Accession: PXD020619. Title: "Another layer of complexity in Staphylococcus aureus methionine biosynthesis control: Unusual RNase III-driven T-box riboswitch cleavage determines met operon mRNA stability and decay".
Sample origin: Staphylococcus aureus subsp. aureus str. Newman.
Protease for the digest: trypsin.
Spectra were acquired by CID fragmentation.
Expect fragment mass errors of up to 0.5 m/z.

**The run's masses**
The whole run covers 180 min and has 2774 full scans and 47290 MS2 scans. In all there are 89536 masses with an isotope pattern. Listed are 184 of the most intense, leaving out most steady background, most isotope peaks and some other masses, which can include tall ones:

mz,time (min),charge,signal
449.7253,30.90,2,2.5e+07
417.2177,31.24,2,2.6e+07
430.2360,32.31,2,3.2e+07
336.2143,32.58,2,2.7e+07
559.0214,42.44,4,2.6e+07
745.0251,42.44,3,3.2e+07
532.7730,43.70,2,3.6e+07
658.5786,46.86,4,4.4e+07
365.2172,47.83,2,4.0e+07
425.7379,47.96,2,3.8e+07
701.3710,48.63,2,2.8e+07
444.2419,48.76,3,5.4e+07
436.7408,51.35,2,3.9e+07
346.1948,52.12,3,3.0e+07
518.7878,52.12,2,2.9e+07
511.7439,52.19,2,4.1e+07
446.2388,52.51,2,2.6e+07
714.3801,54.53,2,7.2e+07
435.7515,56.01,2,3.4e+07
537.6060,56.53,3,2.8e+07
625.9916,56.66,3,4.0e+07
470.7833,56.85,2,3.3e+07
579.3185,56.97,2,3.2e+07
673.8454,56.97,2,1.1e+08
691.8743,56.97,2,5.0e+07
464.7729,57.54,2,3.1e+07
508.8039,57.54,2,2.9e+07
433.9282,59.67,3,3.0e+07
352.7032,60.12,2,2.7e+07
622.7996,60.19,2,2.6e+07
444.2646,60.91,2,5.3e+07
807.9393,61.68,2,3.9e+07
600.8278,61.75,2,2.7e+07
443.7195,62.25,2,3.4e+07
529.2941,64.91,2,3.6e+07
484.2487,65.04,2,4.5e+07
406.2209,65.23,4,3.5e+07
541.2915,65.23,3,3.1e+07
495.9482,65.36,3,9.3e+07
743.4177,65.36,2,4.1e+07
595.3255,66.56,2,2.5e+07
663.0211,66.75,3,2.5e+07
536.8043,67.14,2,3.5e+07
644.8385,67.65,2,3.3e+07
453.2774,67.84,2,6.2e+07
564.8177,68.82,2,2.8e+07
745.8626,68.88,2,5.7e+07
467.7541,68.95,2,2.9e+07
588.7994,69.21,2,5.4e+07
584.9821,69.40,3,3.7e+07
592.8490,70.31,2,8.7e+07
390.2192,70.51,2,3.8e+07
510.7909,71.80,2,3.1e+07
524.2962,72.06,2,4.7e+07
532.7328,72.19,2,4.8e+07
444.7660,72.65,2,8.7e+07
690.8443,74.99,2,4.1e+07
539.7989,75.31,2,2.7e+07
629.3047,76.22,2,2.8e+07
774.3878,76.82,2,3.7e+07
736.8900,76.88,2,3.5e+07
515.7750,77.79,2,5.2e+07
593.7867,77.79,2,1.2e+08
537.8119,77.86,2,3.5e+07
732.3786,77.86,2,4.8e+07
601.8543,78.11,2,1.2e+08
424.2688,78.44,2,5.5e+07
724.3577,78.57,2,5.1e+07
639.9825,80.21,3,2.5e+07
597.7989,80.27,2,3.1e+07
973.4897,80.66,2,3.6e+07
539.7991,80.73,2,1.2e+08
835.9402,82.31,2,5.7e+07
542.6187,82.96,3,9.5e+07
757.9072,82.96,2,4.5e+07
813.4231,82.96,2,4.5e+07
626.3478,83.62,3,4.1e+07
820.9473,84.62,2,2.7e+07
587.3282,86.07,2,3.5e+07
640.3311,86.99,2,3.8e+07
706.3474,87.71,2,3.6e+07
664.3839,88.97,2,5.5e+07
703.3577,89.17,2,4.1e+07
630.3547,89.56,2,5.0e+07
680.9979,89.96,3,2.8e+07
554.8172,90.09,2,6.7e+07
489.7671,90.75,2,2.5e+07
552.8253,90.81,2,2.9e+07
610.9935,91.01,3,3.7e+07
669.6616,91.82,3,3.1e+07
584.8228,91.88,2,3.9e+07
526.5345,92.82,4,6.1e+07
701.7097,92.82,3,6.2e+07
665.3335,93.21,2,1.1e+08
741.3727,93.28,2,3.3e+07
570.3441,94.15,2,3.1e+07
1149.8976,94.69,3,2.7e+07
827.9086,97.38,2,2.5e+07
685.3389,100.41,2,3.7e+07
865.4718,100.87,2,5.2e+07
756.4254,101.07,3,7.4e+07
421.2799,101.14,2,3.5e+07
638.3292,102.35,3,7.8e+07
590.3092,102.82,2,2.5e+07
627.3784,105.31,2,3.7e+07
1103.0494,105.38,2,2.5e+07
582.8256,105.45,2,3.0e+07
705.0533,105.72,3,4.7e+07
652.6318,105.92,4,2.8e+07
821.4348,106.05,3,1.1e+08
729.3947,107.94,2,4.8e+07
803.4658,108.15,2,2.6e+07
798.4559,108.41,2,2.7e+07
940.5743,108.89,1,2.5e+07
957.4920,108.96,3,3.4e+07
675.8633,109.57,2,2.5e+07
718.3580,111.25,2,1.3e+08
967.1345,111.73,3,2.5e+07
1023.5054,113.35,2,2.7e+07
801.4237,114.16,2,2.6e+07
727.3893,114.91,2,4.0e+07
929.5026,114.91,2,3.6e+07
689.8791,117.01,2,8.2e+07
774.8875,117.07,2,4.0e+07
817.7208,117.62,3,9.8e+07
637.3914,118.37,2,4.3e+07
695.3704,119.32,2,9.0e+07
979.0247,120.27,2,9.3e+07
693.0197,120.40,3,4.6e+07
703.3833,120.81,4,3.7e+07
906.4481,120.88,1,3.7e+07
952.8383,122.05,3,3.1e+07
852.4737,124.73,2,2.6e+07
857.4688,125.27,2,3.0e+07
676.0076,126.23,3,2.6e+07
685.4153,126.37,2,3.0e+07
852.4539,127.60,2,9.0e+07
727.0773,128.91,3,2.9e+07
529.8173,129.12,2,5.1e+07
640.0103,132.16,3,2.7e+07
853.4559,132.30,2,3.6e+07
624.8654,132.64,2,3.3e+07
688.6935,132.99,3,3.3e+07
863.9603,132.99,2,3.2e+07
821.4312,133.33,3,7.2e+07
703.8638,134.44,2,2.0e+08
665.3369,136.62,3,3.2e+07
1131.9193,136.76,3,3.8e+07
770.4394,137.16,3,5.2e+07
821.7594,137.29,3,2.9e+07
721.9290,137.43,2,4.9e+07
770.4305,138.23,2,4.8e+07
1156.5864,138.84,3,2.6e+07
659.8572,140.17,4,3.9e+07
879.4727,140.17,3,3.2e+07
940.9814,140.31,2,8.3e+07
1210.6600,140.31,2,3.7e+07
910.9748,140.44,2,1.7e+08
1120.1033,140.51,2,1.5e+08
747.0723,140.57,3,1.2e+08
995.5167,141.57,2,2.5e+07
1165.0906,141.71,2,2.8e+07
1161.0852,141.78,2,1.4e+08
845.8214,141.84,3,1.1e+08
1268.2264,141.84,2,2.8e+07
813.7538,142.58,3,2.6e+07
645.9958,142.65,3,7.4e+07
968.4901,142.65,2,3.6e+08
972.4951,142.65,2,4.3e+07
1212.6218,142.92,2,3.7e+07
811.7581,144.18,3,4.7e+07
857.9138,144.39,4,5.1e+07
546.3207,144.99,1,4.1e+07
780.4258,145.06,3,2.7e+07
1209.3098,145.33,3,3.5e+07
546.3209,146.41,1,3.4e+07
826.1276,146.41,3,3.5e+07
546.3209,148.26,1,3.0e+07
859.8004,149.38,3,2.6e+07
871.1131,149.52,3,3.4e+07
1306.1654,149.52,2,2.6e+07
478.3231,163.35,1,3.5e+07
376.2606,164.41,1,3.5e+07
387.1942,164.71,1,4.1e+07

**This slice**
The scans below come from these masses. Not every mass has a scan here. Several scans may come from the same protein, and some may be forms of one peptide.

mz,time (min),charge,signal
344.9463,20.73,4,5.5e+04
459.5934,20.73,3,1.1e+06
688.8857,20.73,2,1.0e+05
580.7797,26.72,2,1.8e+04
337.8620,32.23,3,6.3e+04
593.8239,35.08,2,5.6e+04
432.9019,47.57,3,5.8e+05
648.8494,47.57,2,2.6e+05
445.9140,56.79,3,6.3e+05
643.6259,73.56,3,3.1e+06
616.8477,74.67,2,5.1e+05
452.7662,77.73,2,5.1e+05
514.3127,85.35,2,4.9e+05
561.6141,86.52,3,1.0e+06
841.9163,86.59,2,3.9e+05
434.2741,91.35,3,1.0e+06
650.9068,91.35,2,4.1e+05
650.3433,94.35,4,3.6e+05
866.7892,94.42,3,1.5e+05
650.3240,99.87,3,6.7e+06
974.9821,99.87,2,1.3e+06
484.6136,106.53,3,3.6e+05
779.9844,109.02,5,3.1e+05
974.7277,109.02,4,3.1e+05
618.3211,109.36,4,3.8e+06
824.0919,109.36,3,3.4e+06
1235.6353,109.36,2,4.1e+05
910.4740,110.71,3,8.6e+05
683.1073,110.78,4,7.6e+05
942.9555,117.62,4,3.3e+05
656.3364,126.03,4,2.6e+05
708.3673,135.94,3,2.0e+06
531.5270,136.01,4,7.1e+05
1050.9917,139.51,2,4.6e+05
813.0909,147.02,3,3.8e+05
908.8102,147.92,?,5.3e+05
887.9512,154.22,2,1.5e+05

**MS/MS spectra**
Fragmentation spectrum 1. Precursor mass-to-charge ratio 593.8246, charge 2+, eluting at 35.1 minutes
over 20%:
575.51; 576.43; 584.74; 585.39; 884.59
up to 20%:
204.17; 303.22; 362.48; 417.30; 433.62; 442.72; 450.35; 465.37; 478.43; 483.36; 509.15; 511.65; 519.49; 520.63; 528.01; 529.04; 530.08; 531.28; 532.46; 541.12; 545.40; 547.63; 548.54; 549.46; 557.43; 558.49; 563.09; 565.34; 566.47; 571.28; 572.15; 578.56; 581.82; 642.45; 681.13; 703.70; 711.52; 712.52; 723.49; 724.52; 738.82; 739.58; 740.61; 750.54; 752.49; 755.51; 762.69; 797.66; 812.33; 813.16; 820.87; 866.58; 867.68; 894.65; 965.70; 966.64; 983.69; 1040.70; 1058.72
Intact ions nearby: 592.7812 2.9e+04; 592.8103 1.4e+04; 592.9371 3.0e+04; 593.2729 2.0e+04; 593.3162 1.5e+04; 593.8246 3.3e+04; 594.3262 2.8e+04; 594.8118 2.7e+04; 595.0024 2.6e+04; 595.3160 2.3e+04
Assigned peaks: 584.74 [precursor-H2O 2+], 884.59 [b_7], 983.69 [b_8], 1040.70 [b_9], 303.22 [y_3], 545.40 [y_5], 204.17 [y_2], 642.45 [b_5], 866.58 [b_7-H2O], 1058.72 [y_9], 755.51 [b_6], 966.64 [b_8-NH3], 965.70 [b_8-H2O]
Peptide matches:
1. QVREEIEVGK | high
From: Adenylosuccinate lyase (purB, Q99SX9)

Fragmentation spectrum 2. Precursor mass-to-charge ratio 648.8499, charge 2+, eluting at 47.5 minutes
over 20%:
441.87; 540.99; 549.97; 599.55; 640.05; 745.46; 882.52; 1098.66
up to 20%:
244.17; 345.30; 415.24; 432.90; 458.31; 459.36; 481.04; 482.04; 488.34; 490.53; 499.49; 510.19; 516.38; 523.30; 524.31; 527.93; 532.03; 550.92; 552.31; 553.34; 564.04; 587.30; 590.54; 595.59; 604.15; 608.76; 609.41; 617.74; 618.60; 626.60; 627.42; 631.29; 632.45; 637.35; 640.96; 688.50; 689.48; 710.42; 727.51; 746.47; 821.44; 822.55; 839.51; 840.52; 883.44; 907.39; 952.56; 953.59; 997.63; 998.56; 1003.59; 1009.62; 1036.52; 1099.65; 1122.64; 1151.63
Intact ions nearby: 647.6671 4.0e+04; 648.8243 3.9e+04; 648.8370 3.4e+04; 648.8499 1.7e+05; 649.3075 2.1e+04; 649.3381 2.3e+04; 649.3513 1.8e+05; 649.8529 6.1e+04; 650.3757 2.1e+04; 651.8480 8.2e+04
Assigned peaks: 549.97 [y_10 2+], 640.05 [precursor-H2O 2+], 745.46 [y_7], 441.87 [y_8 2+], 540.99 [y_10-H2O 2+], 599.55 [y_11 2+], 882.52 [y_8], 1098.66 [y_10], 746.47 [y_7 isotope], 458.31 [y_4], 839.51 [b_8], 552.31 [b_5], 688.50 [y_6], 432.90 [y_8-H2O 2+], 499.49 [y_9 2+], 997.63 [y_9], 1099.65 [y_10 isotope], 524.31 [a_5], 587.30 [y_5], 883.44 [y_8 isotope], 345.30 [y_3], 952.56 [b_9], 609.41 [b_6], 998.56 [y_9 isotope], 1122.64 [b_11], 840.52 [b_8 isotope], 1009.62 [b_10], 459.36 [y_4 isotope], 553.34 [b_5 isotope], 689.48 [y_6 isotope], 415.24 [b_4], 821.44 [b_8-H2O], 953.59 [b_9 isotope], 710.42 [b_7], 727.51 [y_7-H2O]
Peptide matches:
1. VVTDHGTEIGIR | high
From: Urease accessory protein UreE (ureE, A6QJD1)

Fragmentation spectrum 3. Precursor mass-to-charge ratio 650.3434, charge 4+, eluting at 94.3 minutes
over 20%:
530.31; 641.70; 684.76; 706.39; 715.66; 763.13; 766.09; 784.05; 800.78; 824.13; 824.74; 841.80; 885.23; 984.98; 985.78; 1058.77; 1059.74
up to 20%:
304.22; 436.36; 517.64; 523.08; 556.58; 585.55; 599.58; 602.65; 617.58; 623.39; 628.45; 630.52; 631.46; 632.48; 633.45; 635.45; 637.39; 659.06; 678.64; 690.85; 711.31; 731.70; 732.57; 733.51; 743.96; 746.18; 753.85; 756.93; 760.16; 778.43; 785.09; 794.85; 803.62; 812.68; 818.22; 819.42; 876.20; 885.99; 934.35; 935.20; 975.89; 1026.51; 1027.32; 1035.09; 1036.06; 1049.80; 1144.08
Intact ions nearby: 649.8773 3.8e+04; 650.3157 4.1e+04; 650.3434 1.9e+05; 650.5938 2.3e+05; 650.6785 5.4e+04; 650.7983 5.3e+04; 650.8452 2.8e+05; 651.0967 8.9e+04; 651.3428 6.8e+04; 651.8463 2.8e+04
Assigned peaks: 800.78 [y_21 3+], 763.13 [y_20 3+], 885.23 [y_15 2+], 641.70 [b_12 2+], 784.05 [y_13 2+], 824.13 [y_22 3+], 706.39 [y_18 3+ or y_12-H2O 2+], 1058.77 [y_18 2+], 715.66 [y_12 2+], 841.80 [y_14 2+], 530.31 [y_4], 984.98 [y_17 2+ or b_18 2+], 523.08 [y_13 3+], 623.39 [y_16 3+ or b_17 3+], 304.22 [y_2], 659.06 [y_11 2+], 934.35 [b_17 2+ or y_16 2+], 732.57 [y_6], 743.96 [y_19 3+], 585.55 [b_11 2+], 1035.09 [b_19 2+], 630.52 [b_6], 803.62 [y_7], 599.58 [b_16 3+], 556.58 [b_15 3+], 733.51 [y_6 isotope]
Peptide matches:
1. KALGIFTVSDHILRDEATTPEER | high
From: Purine nucleoside phosphorylase DeoD-type (deoD, A0A0H3K9T7)

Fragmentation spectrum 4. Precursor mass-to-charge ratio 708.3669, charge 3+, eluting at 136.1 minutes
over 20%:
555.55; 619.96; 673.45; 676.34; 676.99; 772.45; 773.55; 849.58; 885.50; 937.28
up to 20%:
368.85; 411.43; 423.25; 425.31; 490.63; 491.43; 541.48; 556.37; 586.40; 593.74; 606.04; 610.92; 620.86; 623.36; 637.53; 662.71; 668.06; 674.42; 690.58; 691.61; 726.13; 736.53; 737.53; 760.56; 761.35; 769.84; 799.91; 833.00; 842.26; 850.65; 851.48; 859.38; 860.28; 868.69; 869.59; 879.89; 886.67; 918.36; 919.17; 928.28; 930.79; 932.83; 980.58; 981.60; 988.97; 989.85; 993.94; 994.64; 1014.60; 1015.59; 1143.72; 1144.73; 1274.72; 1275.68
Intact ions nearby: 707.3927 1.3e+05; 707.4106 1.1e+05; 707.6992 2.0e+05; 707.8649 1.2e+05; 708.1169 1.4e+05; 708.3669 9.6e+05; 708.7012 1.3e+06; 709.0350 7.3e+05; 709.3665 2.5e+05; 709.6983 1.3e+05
Assigned peaks: 619.96 [b_10 2+], 772.45 [y_6], 673.45 [y_5], 676.34 [b_11 2+], 937.28 [y_15 2+], 555.55 [b_9 2+], 885.50 [y_7], 849.58 [b_7], 773.55 [y_6 isotope], 1014.60 [y_8], 993.94 [y_16 2+], 726.13 [b_12 2+], 425.31 [b_7 2+], 842.26 [b_14-H2O 2+], 850.65 [b_7 isotope], 1143.72 [y_9], 674.42 [y_5 isotope], 769.84 [b_13 2+], 490.63 [b_8 2+], 980.58 [b_8], 932.83 [b_15 2+], 760.56 [b_13-H2O 2+], 368.85 [b_6 2+], 988.97 [b_16 2+], 1015.59 [y_8 isotope], 586.40 [y_4], 1274.72 [y_10], 736.53 [b_6], 423.25 [y_3], 886.67 [y_7 isotope], 1144.73 [y_9 isotope], 981.60 [b_8 isotope], 1275.68 [y_10 isotope]
Peptide matches:
1. HIDRDVIMEELVSYYLK | high
From: UPF0297 protein NWMN_1518 (NWMN_1518, A6QHF8)

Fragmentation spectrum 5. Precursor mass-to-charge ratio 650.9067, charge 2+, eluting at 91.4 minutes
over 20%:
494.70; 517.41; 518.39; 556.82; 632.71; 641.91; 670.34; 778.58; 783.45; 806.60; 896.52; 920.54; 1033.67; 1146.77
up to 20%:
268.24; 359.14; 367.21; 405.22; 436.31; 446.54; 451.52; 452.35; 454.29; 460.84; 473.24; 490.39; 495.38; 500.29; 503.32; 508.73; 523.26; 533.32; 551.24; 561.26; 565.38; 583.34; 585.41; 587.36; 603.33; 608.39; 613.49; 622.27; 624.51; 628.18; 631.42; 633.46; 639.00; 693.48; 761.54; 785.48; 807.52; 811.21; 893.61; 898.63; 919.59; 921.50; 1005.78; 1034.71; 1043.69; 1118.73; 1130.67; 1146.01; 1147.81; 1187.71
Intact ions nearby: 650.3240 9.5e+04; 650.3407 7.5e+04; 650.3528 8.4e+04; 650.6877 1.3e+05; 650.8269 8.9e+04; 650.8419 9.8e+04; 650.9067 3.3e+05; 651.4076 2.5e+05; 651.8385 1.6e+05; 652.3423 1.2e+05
Assigned peaks: 641.91 [precursor-H2O 2+], 1033.67 [b_10], 1146.77 [b_11], 920.54 [b_9], 517.41 [b_10 2+], 806.60 [b_8], 778.58 [y_7], 523.26 [b_5], 460.84 [b_9 2+], 693.48 [b_7], 1034.71 [b_10 isotope], 807.52 [b_8 isotope], 1118.73 [a_11], 495.38 [y_4], 1147.81 [b_11 isotope], 921.50 [b_9 isotope], 608.39 [y_5], 893.61 [y_8], 268.24 [y_2], 761.54 [y_7-NH3]
Peptide matches:
1. GAIR[+10.0083]DGLINLIK[+8.0142] | low
2. GAIR[+10.0083]DGLINIIK[+8.0142] | low
From: Orotate phosphoribosyltransferase (pyrE, P65916)

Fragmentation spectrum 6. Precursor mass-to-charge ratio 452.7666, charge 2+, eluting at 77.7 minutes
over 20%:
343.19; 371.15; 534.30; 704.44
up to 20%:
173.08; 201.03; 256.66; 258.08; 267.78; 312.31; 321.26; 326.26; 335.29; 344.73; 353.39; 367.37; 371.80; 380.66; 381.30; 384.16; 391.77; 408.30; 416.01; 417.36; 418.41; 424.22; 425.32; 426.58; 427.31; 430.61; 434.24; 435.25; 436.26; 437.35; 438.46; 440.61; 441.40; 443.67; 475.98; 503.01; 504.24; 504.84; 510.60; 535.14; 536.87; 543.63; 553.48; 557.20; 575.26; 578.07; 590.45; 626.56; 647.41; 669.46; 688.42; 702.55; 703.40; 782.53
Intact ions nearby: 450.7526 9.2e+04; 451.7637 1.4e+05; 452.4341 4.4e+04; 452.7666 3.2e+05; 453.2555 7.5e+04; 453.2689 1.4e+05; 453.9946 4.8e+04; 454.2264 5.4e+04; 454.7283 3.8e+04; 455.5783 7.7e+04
Assigned peaks: 534.30 [y_4], 371.15 [b_4], 704.44 [y_6], 343.19 [a_4], 443.67 [precursor-H2O 2+], 173.08 [a_2], 201.03 [b_2], 258.08 [b_3], 437.35 [y_3], 535.14 [y_4 isotope]
Peptide matches:
1. SLGIPYVR | fairly high
From: Urease accessory protein UreE (ureE, A6QJD1)

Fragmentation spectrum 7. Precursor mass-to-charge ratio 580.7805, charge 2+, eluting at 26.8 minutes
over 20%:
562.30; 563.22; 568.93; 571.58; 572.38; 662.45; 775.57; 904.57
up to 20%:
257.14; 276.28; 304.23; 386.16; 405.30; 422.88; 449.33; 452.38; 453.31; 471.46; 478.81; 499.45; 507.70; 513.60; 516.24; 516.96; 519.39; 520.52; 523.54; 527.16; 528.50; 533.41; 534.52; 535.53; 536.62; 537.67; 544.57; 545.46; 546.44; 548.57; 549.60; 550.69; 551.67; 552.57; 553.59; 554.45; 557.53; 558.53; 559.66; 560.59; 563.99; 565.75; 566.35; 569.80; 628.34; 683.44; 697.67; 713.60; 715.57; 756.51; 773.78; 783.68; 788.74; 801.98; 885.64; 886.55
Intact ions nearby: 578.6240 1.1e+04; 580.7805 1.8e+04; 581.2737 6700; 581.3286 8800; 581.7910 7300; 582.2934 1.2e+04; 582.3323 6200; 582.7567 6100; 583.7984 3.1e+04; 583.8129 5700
Assigned peaks: 571.58 [precursor-H2O 2+], 904.57 [y_7], 662.45 [y_5], 775.57 [y_6], 386.16 [b_3], 257.14 [b_2], 499.45 [b_4], 533.41 [y_4], 516.96 [y_8 2+], 405.30 [y_3], 756.51 [b_6], 628.34 [b_5], 886.55 [y_7-H2O], 885.64 [b_7], 276.28 [y_2], 534.52 [y_4 isotope]
Peptide matches:
1. [+57.0215]-AQEIEQETR | medium
From: Adenylosuccinate lyase (purB, Q99SX9), if the peptide is right

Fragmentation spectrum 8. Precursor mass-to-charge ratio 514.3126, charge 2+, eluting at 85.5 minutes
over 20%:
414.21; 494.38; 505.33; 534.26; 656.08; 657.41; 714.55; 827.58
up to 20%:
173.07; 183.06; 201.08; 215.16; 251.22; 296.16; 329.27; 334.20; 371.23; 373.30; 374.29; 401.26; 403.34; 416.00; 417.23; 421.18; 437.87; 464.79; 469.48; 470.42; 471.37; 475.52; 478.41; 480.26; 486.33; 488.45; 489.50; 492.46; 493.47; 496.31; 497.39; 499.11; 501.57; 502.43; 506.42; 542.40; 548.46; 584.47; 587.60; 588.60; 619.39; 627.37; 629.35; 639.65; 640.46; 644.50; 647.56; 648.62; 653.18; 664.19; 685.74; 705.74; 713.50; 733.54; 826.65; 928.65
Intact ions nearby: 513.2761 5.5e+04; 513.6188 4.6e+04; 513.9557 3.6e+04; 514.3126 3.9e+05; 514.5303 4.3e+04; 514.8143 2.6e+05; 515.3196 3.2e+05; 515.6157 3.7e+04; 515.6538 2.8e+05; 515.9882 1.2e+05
Assigned peaks: 827.58 [y_7], 714.55 [y_6], 494.38 [y_4], 505.33 [precursor-H2O 2+], 414.21 [y_7 2+], 657.41 [y_5], 534.26 [b_5], 201.08 [b_2], 296.16 [b_3-H2O], 464.79 [y_8 2+], 371.23 [b_4], 928.65 [y_8], 173.07 [a_2], 183.06 [b_2-H2O], 640.46 [y_5-NH3]
Peptide matches:
1. VTLGYPLVR[+10.0083] | high
From: Orotate phosphoribosyltransferase (pyrE, P65916)

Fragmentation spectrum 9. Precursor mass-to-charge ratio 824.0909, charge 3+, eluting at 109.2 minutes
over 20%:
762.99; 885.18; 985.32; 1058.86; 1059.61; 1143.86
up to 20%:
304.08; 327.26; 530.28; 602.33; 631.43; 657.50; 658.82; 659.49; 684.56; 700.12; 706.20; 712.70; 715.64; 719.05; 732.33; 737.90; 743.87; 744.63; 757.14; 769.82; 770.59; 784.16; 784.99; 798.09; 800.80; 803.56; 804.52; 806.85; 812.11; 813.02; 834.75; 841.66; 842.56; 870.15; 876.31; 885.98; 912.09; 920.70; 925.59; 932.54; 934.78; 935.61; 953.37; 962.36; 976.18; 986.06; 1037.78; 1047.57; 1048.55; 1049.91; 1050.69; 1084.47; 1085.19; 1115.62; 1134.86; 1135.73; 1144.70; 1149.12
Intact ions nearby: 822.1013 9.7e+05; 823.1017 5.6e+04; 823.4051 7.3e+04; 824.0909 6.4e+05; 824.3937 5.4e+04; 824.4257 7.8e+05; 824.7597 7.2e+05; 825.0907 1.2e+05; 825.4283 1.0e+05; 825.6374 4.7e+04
Against scan 3, this peptide measures about 128.09 Da lighter. Recurring here: that scan's y_7, y_11 2+, y_12 2+, y_13 2+, y_14 2+, y_15 2+, y_18 2+ and y_20 3+.
Assigned peaks: 1058.86 [y_18 2+], 985.32 [y_17 2+], 762.99 [y_20 3+], 885.18 [y_15 2+], 1143.86 [y_20 2+], 934.78 [y_16 2+], 784.16 [y_13 2+], 706.20 [y_18 3+], 870.15 [b_16 2+], 1049.91 [y_18-H2O 2+ or y_18-NH3 2+], 841.66 [y_14 2+], 803.56 [y_7], 732.33 [y_6], 658.82 [y_11 2+], 715.64 [y_12 2+], 932.54 [y_8], 304.08 [y_2], 804.52 [y_7 isotope]
Peptide matches:
1. ALGIFTVSDHILRDEATTPEER | high
From: Purine nucleoside phosphorylase DeoD-type (deoD, A0A0H3K9T7)

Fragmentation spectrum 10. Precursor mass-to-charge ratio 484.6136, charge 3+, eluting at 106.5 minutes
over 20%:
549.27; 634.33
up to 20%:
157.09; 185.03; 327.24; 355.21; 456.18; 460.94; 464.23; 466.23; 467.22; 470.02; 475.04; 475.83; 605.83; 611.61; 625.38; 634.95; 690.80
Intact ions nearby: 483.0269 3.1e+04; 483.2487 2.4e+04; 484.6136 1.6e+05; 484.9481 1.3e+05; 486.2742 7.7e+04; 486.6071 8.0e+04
Assigned peaks: 634.33 [y_11 2+ or b_12 2+], 549.27 [y_9 2+], 475.83 [y_8 2+], 605.83 [y_10 2+], 460.94 [y_12 3+], 327.24 [a_4], 355.21 [b_4], 690.80 [y_12 2+]
Peptide matches:
1. ALGIFTVSDHILR[+10.0083] | high
From: Purine nucleoside phosphorylase DeoD-type (deoD, A0A0H3K9T7)

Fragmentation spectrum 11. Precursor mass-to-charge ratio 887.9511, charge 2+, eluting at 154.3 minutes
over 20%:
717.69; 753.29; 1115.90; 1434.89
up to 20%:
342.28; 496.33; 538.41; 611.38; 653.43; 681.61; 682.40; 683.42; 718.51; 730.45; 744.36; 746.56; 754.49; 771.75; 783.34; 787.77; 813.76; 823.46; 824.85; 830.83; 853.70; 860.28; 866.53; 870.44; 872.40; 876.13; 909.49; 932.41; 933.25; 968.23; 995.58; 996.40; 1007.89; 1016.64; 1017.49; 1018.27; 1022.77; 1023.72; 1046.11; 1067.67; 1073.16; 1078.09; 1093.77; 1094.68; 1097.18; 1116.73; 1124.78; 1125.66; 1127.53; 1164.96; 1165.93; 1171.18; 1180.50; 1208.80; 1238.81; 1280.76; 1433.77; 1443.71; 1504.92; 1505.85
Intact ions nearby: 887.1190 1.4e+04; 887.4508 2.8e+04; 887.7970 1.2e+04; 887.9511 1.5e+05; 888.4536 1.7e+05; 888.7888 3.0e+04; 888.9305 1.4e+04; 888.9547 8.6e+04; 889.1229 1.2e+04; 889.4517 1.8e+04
Assigned peaks: no assignments
Peptide matches: no confident match

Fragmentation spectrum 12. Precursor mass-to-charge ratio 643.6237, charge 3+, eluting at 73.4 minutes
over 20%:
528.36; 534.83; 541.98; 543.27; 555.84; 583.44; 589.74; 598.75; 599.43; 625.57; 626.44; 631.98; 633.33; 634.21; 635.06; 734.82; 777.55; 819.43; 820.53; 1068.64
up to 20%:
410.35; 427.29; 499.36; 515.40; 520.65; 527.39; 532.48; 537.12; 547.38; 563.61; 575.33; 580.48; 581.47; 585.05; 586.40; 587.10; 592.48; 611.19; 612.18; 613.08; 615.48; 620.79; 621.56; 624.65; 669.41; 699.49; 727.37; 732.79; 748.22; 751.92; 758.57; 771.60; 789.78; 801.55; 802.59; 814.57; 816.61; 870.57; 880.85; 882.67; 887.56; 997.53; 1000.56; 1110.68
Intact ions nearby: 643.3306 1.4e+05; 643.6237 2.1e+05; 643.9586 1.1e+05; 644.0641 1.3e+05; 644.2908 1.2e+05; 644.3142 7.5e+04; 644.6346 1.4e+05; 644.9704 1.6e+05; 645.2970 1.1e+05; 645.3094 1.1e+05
Assigned peaks: 819.43 [y_6], 633.33 [y_5], 555.84 [b_9 2+], 589.74 [y_14 3+], 820.53 [y_6 isotope], 699.49 [b_11 2+], 499.36 [b_8 2+], 997.53 [b_8], 410.35 [y_6 2+]
Peptide matches:
1. YSREEMSNIWTDQNR | fairly high
From: Adenylosuccinate lyase (purB, Q99SX9)

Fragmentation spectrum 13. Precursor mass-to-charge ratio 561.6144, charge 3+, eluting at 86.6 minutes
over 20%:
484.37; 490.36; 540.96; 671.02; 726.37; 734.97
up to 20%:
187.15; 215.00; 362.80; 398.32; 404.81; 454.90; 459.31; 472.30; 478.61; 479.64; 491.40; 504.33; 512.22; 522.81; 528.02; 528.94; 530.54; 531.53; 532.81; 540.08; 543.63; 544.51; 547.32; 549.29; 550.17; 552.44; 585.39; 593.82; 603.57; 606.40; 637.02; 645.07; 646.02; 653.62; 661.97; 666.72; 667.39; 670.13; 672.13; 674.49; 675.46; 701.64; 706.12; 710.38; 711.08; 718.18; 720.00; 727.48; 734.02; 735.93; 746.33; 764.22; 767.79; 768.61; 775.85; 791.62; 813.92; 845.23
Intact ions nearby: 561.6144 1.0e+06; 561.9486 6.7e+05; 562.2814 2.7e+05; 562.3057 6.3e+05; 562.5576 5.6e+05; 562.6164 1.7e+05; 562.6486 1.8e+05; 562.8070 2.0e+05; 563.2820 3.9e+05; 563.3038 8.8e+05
Assigned peaks: 734.97 [y_13 2+], 671.02 [y_12 2+], 490.36 [y_13 3+], 484.37 [y_13-H2O 3+], 540.96 [y_10 2+], 606.40 [y_11 2+], 661.97 [y_12-H2O 2+], 187.15 [a_2], 454.90 [y_8 2+], 215.00 [b_2], 528.02 [y_14 3+], 398.32 [y_7 2+], 404.81 [y_11 3+], 585.39 [b_5-H2O]
Peptide matches:
1. TLQEMGDIAHQLGNR | high
From: Urease accessory protein UreE (ureE, A6QJD1)

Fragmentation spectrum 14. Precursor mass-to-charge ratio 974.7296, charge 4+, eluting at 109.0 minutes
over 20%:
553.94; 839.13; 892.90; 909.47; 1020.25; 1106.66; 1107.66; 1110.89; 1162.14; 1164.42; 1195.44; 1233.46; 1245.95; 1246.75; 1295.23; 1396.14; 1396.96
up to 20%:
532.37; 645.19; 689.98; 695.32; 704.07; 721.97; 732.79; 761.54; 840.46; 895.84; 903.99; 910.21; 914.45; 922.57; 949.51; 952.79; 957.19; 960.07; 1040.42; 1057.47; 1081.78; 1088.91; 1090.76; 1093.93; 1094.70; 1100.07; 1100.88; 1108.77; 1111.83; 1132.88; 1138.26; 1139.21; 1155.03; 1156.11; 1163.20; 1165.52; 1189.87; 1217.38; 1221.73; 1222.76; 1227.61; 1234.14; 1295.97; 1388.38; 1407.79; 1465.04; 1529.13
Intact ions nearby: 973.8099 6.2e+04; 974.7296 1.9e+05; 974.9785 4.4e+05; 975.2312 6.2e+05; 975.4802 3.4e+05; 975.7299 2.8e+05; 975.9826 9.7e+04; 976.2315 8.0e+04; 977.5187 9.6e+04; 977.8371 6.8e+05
Assigned peaks: 1245.95 [b_24 2+ or y_22 2+], 1106.66 [y_9], 1396.14 [b_27 2+], 1162.14 [y_32 3+], 553.94 [y_9 2+], 1164.42 [b_23 2+], 1107.66 [y_9 isotope], 1110.89 [y_19 2+], 1295.23 [y_23 2+], 839.13 [b_17 2+], 909.47 [y_15 2+ or y_24 3+], 895.84 [b_18 2+], 1221.73 [y_10], 1081.78 [b_22-H2O 2+], 1090.76 [b_22 2+], 704.07 [b_14 2+ or y_12 2+], 761.54 [y_6], 1529.13 [y_28 2+], 1222.76 [y_10 isotope], 1217.38 [y_21 2+], 840.46 [b_8], 1465.04 [y_26 2+], 1057.47 [y_29 3+], 1100.07 [y_30 3+], 532.37 [y_4]
Peptide matches:
1. AKNVADQIGATTHVGNVLSSDTFYNADPTFNDAWKK | high
From: Purine nucleoside phosphorylase DeoD-type (deoD, A0A0H3K9T7)

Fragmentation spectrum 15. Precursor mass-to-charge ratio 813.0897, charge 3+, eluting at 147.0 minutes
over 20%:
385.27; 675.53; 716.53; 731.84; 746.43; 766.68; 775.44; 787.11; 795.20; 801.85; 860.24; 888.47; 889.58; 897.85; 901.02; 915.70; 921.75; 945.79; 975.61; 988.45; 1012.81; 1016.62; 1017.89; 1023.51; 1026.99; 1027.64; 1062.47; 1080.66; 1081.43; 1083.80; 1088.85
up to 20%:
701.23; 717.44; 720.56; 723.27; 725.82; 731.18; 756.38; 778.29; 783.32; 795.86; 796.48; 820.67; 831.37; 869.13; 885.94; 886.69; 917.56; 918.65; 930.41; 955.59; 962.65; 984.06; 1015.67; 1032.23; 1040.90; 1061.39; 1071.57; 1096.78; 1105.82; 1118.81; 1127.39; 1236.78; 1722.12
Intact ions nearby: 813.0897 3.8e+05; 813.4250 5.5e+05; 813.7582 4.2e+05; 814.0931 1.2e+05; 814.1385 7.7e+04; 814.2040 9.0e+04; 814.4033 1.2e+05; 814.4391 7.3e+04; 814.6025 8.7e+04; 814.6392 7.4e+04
Assigned peaks: 1083.80 [b_20 2+], 1026.99 [b_19 2+], 888.47 [y_8], 795.20 [b_15-H2O 2+], 716.53 [y_6], 675.53 [b_12 2+], 975.61 [y_9], 731.84 [b_13 2+], 1088.85 [y_10], 775.44 [b_14 2+], 1080.66 [y_20 2+], 385.27 [y_3], 766.68 [b_14-H2O 2+], 889.58 [y_8 isotope], 901.02 [b_17-H2O 2+], 1023.51 [y_19 2+], 945.79 [b_18 2+], 988.45 [y_18 2+], 1016.62 [b_9], 723.27 [b_13-H2O 2+], 831.37 [y_7], 1071.57 [y_10-NH3 or y_20-H2O 2+], 1722.12 [b_16], 1236.78 [b_11], 917.56 [b_8], 717.44 [y_6 isotope]
Peptide matches:
1. [+57.0215]-GYNAVNQIVGYLLSGDPAYIPR | low
From: UPF0297 protein NWMN_1518 (NWMN_1518, A6QHF8), if the peptide is right

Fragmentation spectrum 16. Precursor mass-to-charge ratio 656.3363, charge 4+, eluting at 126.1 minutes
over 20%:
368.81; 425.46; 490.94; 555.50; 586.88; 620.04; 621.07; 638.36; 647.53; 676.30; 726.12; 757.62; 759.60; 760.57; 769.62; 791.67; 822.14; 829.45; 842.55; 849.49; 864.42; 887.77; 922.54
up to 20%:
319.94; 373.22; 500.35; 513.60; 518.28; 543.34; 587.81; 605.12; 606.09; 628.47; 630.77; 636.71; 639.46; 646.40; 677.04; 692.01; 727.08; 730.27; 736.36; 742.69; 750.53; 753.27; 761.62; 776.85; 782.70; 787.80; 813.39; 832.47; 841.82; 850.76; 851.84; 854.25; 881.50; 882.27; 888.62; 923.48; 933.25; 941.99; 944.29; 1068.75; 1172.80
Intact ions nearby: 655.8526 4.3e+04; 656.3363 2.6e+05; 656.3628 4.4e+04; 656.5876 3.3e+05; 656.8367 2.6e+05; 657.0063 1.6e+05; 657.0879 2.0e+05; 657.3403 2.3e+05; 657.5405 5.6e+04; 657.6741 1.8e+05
Compared with scan 4, the neutral mass is about 499.24 Da heavier. Recurring here: scan 4's b_7, b_7 2+, b_8 2+, b_9 2+, b_10 2+, b_11 2+, b_12 2+ and b_13 2+. Shifted by that mass: scan 4's y_3 to 922.54 (y_7 here).
Assigned peaks: 620.04 [b_10 2+], 829.45 [y_20 3+], 760.57 [b_13-H2O 2+], 791.67 [y_19 3+], 726.12 [b_12 2+], 555.50 [b_9 2+], 822.14 [y_13 2+], 676.30 [b_11 2+], 887.77 [y_14 2+], 759.60 [y_6], 849.49 [b_7], 425.46 [b_7 2+], 922.54 [y_7], 490.94 [b_8 2+], 769.62 [b_13 2+], 757.62 [y_12 2+], 368.81 [b_6 2+], 636.71 [y_10 2+], 736.36 [b_6], 646.40 [y_5], 518.28 [y_4], 832.47 [b_7-NH3], 1172.80 [y_9 or b_19-H2O 2+], 944.29 [y_15 2+], 923.48 [y_7 isotope]
Peptide matches:
1. HIDRDVIMEELVSYYLKEQNK | high
From: UPF0297 protein NWMN_1518 (NWMN_1518, A6QHF8)

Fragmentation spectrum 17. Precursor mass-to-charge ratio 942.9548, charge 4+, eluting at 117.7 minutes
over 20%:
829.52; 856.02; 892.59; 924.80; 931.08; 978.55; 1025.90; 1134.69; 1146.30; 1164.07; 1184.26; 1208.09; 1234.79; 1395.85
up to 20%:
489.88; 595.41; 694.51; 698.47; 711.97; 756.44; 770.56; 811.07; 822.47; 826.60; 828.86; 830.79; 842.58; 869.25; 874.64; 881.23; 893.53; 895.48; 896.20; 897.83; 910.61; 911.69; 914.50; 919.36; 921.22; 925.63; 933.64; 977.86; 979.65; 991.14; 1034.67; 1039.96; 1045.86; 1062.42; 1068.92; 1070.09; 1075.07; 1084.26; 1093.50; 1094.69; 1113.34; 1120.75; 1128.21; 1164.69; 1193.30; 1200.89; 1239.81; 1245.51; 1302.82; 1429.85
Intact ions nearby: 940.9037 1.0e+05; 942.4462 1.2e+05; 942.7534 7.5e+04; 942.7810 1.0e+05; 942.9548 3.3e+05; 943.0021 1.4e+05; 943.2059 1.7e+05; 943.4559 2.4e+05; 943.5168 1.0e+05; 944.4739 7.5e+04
Assigned peaks: 892.59 [b_26 3+], 978.55 [y_8], 1208.09 [b_34 3+], 931.08 [b_27 3+], 1395.85 [b_27 2+], 1164.07 [b_23 2+], 895.48 [b_18 2+], 1093.50 [y_9], 489.88 [y_8 2+], 1245.51 [b_24 2+], 1094.69 [y_9 isotope], 1302.82 [b_25 2+], 822.47 [b_8-H2O], 881.23 [y_7], 979.65 [y_8 isotope]
Peptide matches:
1. AKNVADQIGATTHVGNVLSSDTFYNADPTFNDAWK isolated at M+1 | fairly high
From: Purine nucleoside phosphorylase DeoD-type (deoD, A0A0H3K9T7)

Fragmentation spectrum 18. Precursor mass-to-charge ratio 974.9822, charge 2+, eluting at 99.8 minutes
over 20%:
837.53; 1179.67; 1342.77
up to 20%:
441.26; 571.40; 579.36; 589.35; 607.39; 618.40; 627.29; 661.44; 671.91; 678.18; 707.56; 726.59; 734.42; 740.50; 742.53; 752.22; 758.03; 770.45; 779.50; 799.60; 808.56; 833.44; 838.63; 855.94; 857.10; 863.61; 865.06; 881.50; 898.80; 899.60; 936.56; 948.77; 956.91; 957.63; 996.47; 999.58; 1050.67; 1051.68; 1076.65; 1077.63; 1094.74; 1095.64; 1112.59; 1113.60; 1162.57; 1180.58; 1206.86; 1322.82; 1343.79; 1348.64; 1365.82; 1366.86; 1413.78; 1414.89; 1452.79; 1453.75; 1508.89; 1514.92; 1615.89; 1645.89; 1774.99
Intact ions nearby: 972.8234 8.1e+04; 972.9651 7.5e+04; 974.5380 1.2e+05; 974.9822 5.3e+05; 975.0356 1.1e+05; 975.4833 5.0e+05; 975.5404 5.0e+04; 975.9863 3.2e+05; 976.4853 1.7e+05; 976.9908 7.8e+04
Assigned peaks: 837.53 [y_6], 1179.67 [y_9], 1342.77 [y_10], 1050.67 [y_8], 1112.59 [b_10], 936.56 [y_7], 1413.78 [y_11], 808.56 [y_13 2+], 865.06 [y_14 2+], 627.29 [y_4], 441.26 [y_3], 1094.74 [b_10-H2O], 838.63 [y_6 isotope], 1514.92 [y_12], 1615.89 [y_13], 1774.99 [b_15], 1343.79 [y_10 isotope], 1508.89 [b_13], 1162.57 [y_9-NH3], 758.03 [y_12 2+], 740.50 [y_5], 899.60 [b_8], 881.50 [b_8-H2O], 589.35 [b_6-H2O], 1180.58 [y_9 isotope], 770.45 [b_7], 1645.89 [b_14], 607.39 [b_6], 1051.68 [y_8 isotope], 1414.89 [y_11 isotope], 1113.60 [b_10 isotope], 1322.82 [b_12], 996.47 [b_9-NH3]
Peptide matches:
1. GYITTAYENVPLWHER | high
From: Adenylosuccinate lyase (purB, Q99SX9)

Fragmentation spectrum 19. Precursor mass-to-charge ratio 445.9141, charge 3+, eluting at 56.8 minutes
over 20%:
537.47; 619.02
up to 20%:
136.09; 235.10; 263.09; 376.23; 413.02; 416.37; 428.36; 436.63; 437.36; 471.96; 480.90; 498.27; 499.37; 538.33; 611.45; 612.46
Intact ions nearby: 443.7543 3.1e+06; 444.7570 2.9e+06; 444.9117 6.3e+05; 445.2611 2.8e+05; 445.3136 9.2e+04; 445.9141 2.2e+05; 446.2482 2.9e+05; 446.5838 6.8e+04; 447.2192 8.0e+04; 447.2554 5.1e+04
Assigned peaks: 537.47 [y_9 2+], 619.02 [y_10 2+], 235.10 [a_2], 480.90 [y_8 2+], 263.09 [b_2], 416.37 [y_7 2+], 136.09 [Y immonium], 376.23 [b_3]
Peptide matches:
1. VYLENSDLVKR | fairly high
From: Urease accessory protein UreE (ureE, A6QJD1)

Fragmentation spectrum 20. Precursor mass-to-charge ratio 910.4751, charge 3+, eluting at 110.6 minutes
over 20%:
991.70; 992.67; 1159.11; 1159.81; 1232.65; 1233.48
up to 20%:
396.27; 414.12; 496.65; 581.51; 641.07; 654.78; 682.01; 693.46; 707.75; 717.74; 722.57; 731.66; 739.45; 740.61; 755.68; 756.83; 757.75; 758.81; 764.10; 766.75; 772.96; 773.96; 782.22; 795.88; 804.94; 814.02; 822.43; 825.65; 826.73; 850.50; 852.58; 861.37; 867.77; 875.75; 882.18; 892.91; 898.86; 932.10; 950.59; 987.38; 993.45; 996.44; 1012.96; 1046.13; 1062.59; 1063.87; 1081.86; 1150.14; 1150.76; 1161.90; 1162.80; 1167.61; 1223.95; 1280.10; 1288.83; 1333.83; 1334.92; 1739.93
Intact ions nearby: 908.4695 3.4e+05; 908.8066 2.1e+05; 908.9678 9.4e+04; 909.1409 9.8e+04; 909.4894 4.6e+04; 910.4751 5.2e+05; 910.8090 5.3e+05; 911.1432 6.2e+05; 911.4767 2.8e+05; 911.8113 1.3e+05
Assigned peaks: 1159.11 [y_23 2+], 991.70 [y_9], 1232.65 [y_12], 992.67 [y_9 isotope], 1233.48 [y_12 isotope], 414.12 [b_3], 996.44 [y_20 2+], 1161.90 [y_11], 740.61 [b_14-H2O 2+ or y_22 3+], 496.65 [y_9 2+ or y_15-H2O 3+], 825.65 [y_17 2+], 861.37 [b_17-H2O 2+ or b_17-NH3 2+], 882.18 [y_18 2+], 1333.83 [y_13], 396.27 [b_3-H2O], 1062.59 [b_9-H2O], 850.50 [b_7-H2O], 1334.92 [y_13 isotope], 1167.61 [b_10], 581.51 [y_11 2+], 782.22 [y_16 2+]
Peptide matches:
1. EHFPEVEVISGTATAGIPHAAFIAEK[+8.0142] | fairly high
From: Orotate phosphoribosyltransferase (pyrE, P65916)

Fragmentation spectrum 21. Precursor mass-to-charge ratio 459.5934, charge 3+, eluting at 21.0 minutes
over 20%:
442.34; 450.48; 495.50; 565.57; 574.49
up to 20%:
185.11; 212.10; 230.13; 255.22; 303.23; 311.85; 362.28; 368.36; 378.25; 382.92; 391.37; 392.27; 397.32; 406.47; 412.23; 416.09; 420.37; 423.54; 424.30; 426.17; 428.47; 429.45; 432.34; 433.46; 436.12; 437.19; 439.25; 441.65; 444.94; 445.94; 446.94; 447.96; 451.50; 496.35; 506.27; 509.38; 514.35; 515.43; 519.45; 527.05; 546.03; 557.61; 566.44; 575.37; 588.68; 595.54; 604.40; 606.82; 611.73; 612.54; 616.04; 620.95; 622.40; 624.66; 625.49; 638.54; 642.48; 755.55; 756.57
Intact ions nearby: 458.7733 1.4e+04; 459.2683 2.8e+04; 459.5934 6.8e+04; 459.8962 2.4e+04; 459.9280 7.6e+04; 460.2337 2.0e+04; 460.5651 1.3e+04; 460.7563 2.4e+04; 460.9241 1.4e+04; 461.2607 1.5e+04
Assigned peaks: 574.49 [y_11 2+], 495.50 [y_9 2+], 426.17 [y_12 3+], 514.35 [y_5], 616.04 [b_12 2+], 622.40 [b_6], 432.34 [b_8 2+], 230.13 [b_2], 642.48 [y_6], 755.55 [y_7], 515.43 [y_5 isotope], 303.23 [y_3], 756.57 [y_7 isotope]
Peptide matches:
1. TKGTPHIQPNGVK | high
From: Purine nucleoside phosphorylase DeoD-type (deoD, A0A0H3K9T7)

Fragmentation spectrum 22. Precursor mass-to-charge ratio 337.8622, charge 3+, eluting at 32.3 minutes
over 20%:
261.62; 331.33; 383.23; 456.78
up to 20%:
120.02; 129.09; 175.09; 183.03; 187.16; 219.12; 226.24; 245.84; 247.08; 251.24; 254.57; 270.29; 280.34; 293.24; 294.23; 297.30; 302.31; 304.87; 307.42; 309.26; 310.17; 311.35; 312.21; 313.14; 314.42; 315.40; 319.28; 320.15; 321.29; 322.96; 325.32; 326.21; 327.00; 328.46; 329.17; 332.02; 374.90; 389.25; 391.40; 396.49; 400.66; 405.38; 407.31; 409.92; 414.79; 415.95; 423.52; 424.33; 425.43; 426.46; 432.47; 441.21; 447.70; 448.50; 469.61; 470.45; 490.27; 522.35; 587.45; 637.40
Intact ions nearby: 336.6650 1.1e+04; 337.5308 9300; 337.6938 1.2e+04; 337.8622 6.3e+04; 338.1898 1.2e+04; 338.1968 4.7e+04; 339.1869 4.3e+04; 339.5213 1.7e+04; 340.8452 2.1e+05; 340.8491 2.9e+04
Assigned peaks: 261.62 [y_4 2+], 456.78 [y_7 2+], 383.23 [y_6 2+], 490.27 [b_4], 312.21 [y_2], 219.12 [a_2], 522.35 [y_4], 247.08 [b_2], 637.40 [y_5], 120.02 [F immonium], 175.09 [y_1]
Peptide matches:
1. VFKDPIHR | high
From: Uncharacterized protein (NWMN_0575, A0A0H3K6J3)

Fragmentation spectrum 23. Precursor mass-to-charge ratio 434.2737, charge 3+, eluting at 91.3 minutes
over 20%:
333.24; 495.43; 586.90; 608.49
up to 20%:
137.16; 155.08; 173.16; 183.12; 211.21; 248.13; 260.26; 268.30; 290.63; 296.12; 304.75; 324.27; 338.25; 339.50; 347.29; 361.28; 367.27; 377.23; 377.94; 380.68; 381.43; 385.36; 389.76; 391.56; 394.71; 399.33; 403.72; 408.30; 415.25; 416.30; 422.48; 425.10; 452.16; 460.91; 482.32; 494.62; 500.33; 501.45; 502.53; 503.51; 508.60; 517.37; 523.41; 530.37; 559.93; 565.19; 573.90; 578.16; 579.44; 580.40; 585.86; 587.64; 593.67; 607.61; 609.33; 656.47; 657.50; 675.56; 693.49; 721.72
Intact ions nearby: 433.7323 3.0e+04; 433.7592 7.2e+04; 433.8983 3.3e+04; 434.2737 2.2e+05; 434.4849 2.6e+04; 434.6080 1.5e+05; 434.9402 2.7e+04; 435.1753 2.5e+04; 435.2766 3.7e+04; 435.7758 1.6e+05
Assigned peaks: 586.90 [y_10 2+], 608.49 [y_5], 495.43 [y_4], 693.49 [b_7], 389.76 [y_7 2+], 530.37 [y_9 2+], 304.75 [y_5 2+], 580.40 [b_6], 517.37 [b_10 2+], 403.72 [b_8 2+], 347.29 [b_7 2+], 573.90 [b_11 2+], 268.30 [y_2], 408.30 [b_4], 460.91 [b_9 2+], 609.33 [y_5 isotope]
Peptide matches:
1. GAIR[+10.0083]DGLINLIK[+8.0142] | low
2. GAIR[+10.0083]DGLINIIK[+8.0142] | low
From: Orotate phosphoribosyltransferase (pyrE, P65916)

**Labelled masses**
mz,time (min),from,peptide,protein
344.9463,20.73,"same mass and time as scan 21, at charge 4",TKGTPHIQPNGVK,deoD
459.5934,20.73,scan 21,TKGTPHIQPNGVK,deoD
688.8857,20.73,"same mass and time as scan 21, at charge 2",TKGTPHIQPNGVK,deoD
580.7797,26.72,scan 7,[+57.0215]-AQEIEQETR (uncertain),"purB, if the peptide is right"
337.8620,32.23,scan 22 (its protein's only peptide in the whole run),VFKDPIHR,Uncharacterized protein (A0A0H3K6J3) (rests on one peptide)
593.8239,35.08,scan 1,QVREEIEVGK,purB
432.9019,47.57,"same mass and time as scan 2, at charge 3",VVTDHGTEIGIR,ureE
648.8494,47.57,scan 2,VVTDHGTEIGIR,ureE
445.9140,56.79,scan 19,VYLENSDLVKR,ureE
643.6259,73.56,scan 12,YSREEMSNIWTDQNR,purB
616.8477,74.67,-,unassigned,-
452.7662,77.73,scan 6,SLGIPYVR,ureE
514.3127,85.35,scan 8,VTLGYPLVR[+10.0083],pyrE
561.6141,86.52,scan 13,TLQEMGDIAHQLGNR,ureE
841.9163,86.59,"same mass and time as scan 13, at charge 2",TLQEMGDIAHQLGNR,ureE
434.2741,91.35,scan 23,GAIR[+10.0083]DGLINLIK[+8.0142] (I or L uncertain),pyrE
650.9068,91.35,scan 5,GAIR[+10.0083]DGLINLIK[+8.0142] (I or L uncertain),pyrE
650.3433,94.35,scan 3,KALGIFTVSDHILRDEATTPEER,deoD
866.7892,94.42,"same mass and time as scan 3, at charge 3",KALGIFTVSDHILRDEATTPEER,deoD
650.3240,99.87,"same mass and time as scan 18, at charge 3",GYITTAYENVPLWHER,purB
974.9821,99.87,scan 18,GYITTAYENVPLWHER,purB
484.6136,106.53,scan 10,ALGIFTVSDHILR[+10.0083],deoD
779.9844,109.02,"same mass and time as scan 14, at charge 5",AKNVADQIGATTHVGNVLSSDTFYNADPTFNDAWKK,deoD
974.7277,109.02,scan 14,AKNVADQIGATTHVGNVLSSDTFYNADPTFNDAWKK,deoD
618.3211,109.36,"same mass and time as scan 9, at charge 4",ALGIFTVSDHILRDEATTPEER,deoD
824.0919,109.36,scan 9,ALGIFTVSDHILRDEATTPEER,deoD
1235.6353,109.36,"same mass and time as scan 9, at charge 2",ALGIFTVSDHILRDEATTPEER,deoD
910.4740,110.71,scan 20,EHFPEVEVISGTATAGIPHAAFIAEK[+8.0142],pyrE
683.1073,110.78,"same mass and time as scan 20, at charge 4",EHFPEVEVISGTATAGIPHAAFIAEK[+8.0142],pyrE
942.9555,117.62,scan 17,AKNVADQIGATTHVGNVLSSDTFYNADPTFNDAWK isolated at M+1,deoD
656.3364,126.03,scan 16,HIDRDVIMEELVSYYLKEQNK,NWMN_1518
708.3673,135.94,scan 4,HIDRDVIMEELVSYYLK,NWMN_1518
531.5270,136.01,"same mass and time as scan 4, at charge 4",HIDRDVIMEELVSYYLK,NWMN_1518
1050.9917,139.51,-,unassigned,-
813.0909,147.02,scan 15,[+57.0215]-GYNAVNQIVGYLLSGDPAYIPR (only a guess),"NWMN_1518, if the peptide is right"
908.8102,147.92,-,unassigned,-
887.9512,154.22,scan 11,unassigned,-

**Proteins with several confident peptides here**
- Scans 1, 12 and 18: 3 peptides of Adenylosuccinate lyase (purB, Q99SX9). These scans cover residues 5-19, 170-179 and 286-301 of its 431 residues. Scan 7 may belong here too.
- Scans 2, 6, 13 and 19: 4 peptides of Urease accessory protein UreE (ureE, A6QJD1). These scans cover residues 25-35, 39-50, 87-101 and 126-133 of its 150 residues.
- Scans 3, 9, 10, 14, 17 and 21: 6 peptides of Purine nucleoside phosphorylase DeoD-type (deoD, A0A0H3K9T7). These scans cover residues 2-14, 140-175 and 198-220 of its 236 residues.
- Scans 4 and 16: 2 peptides of UPF0297 protein NWMN_1518 (NWMN_1518, A6QHF8). These scans cover residues 66-86 of its 86 residues. Scan 15 may belong here too.
- Scans 5, 8, 20 and 23: 3 peptides of Orotate phosphoribosyltransferase (pyrE, P65916). These scans cover residues 39-85 of its 203 residues.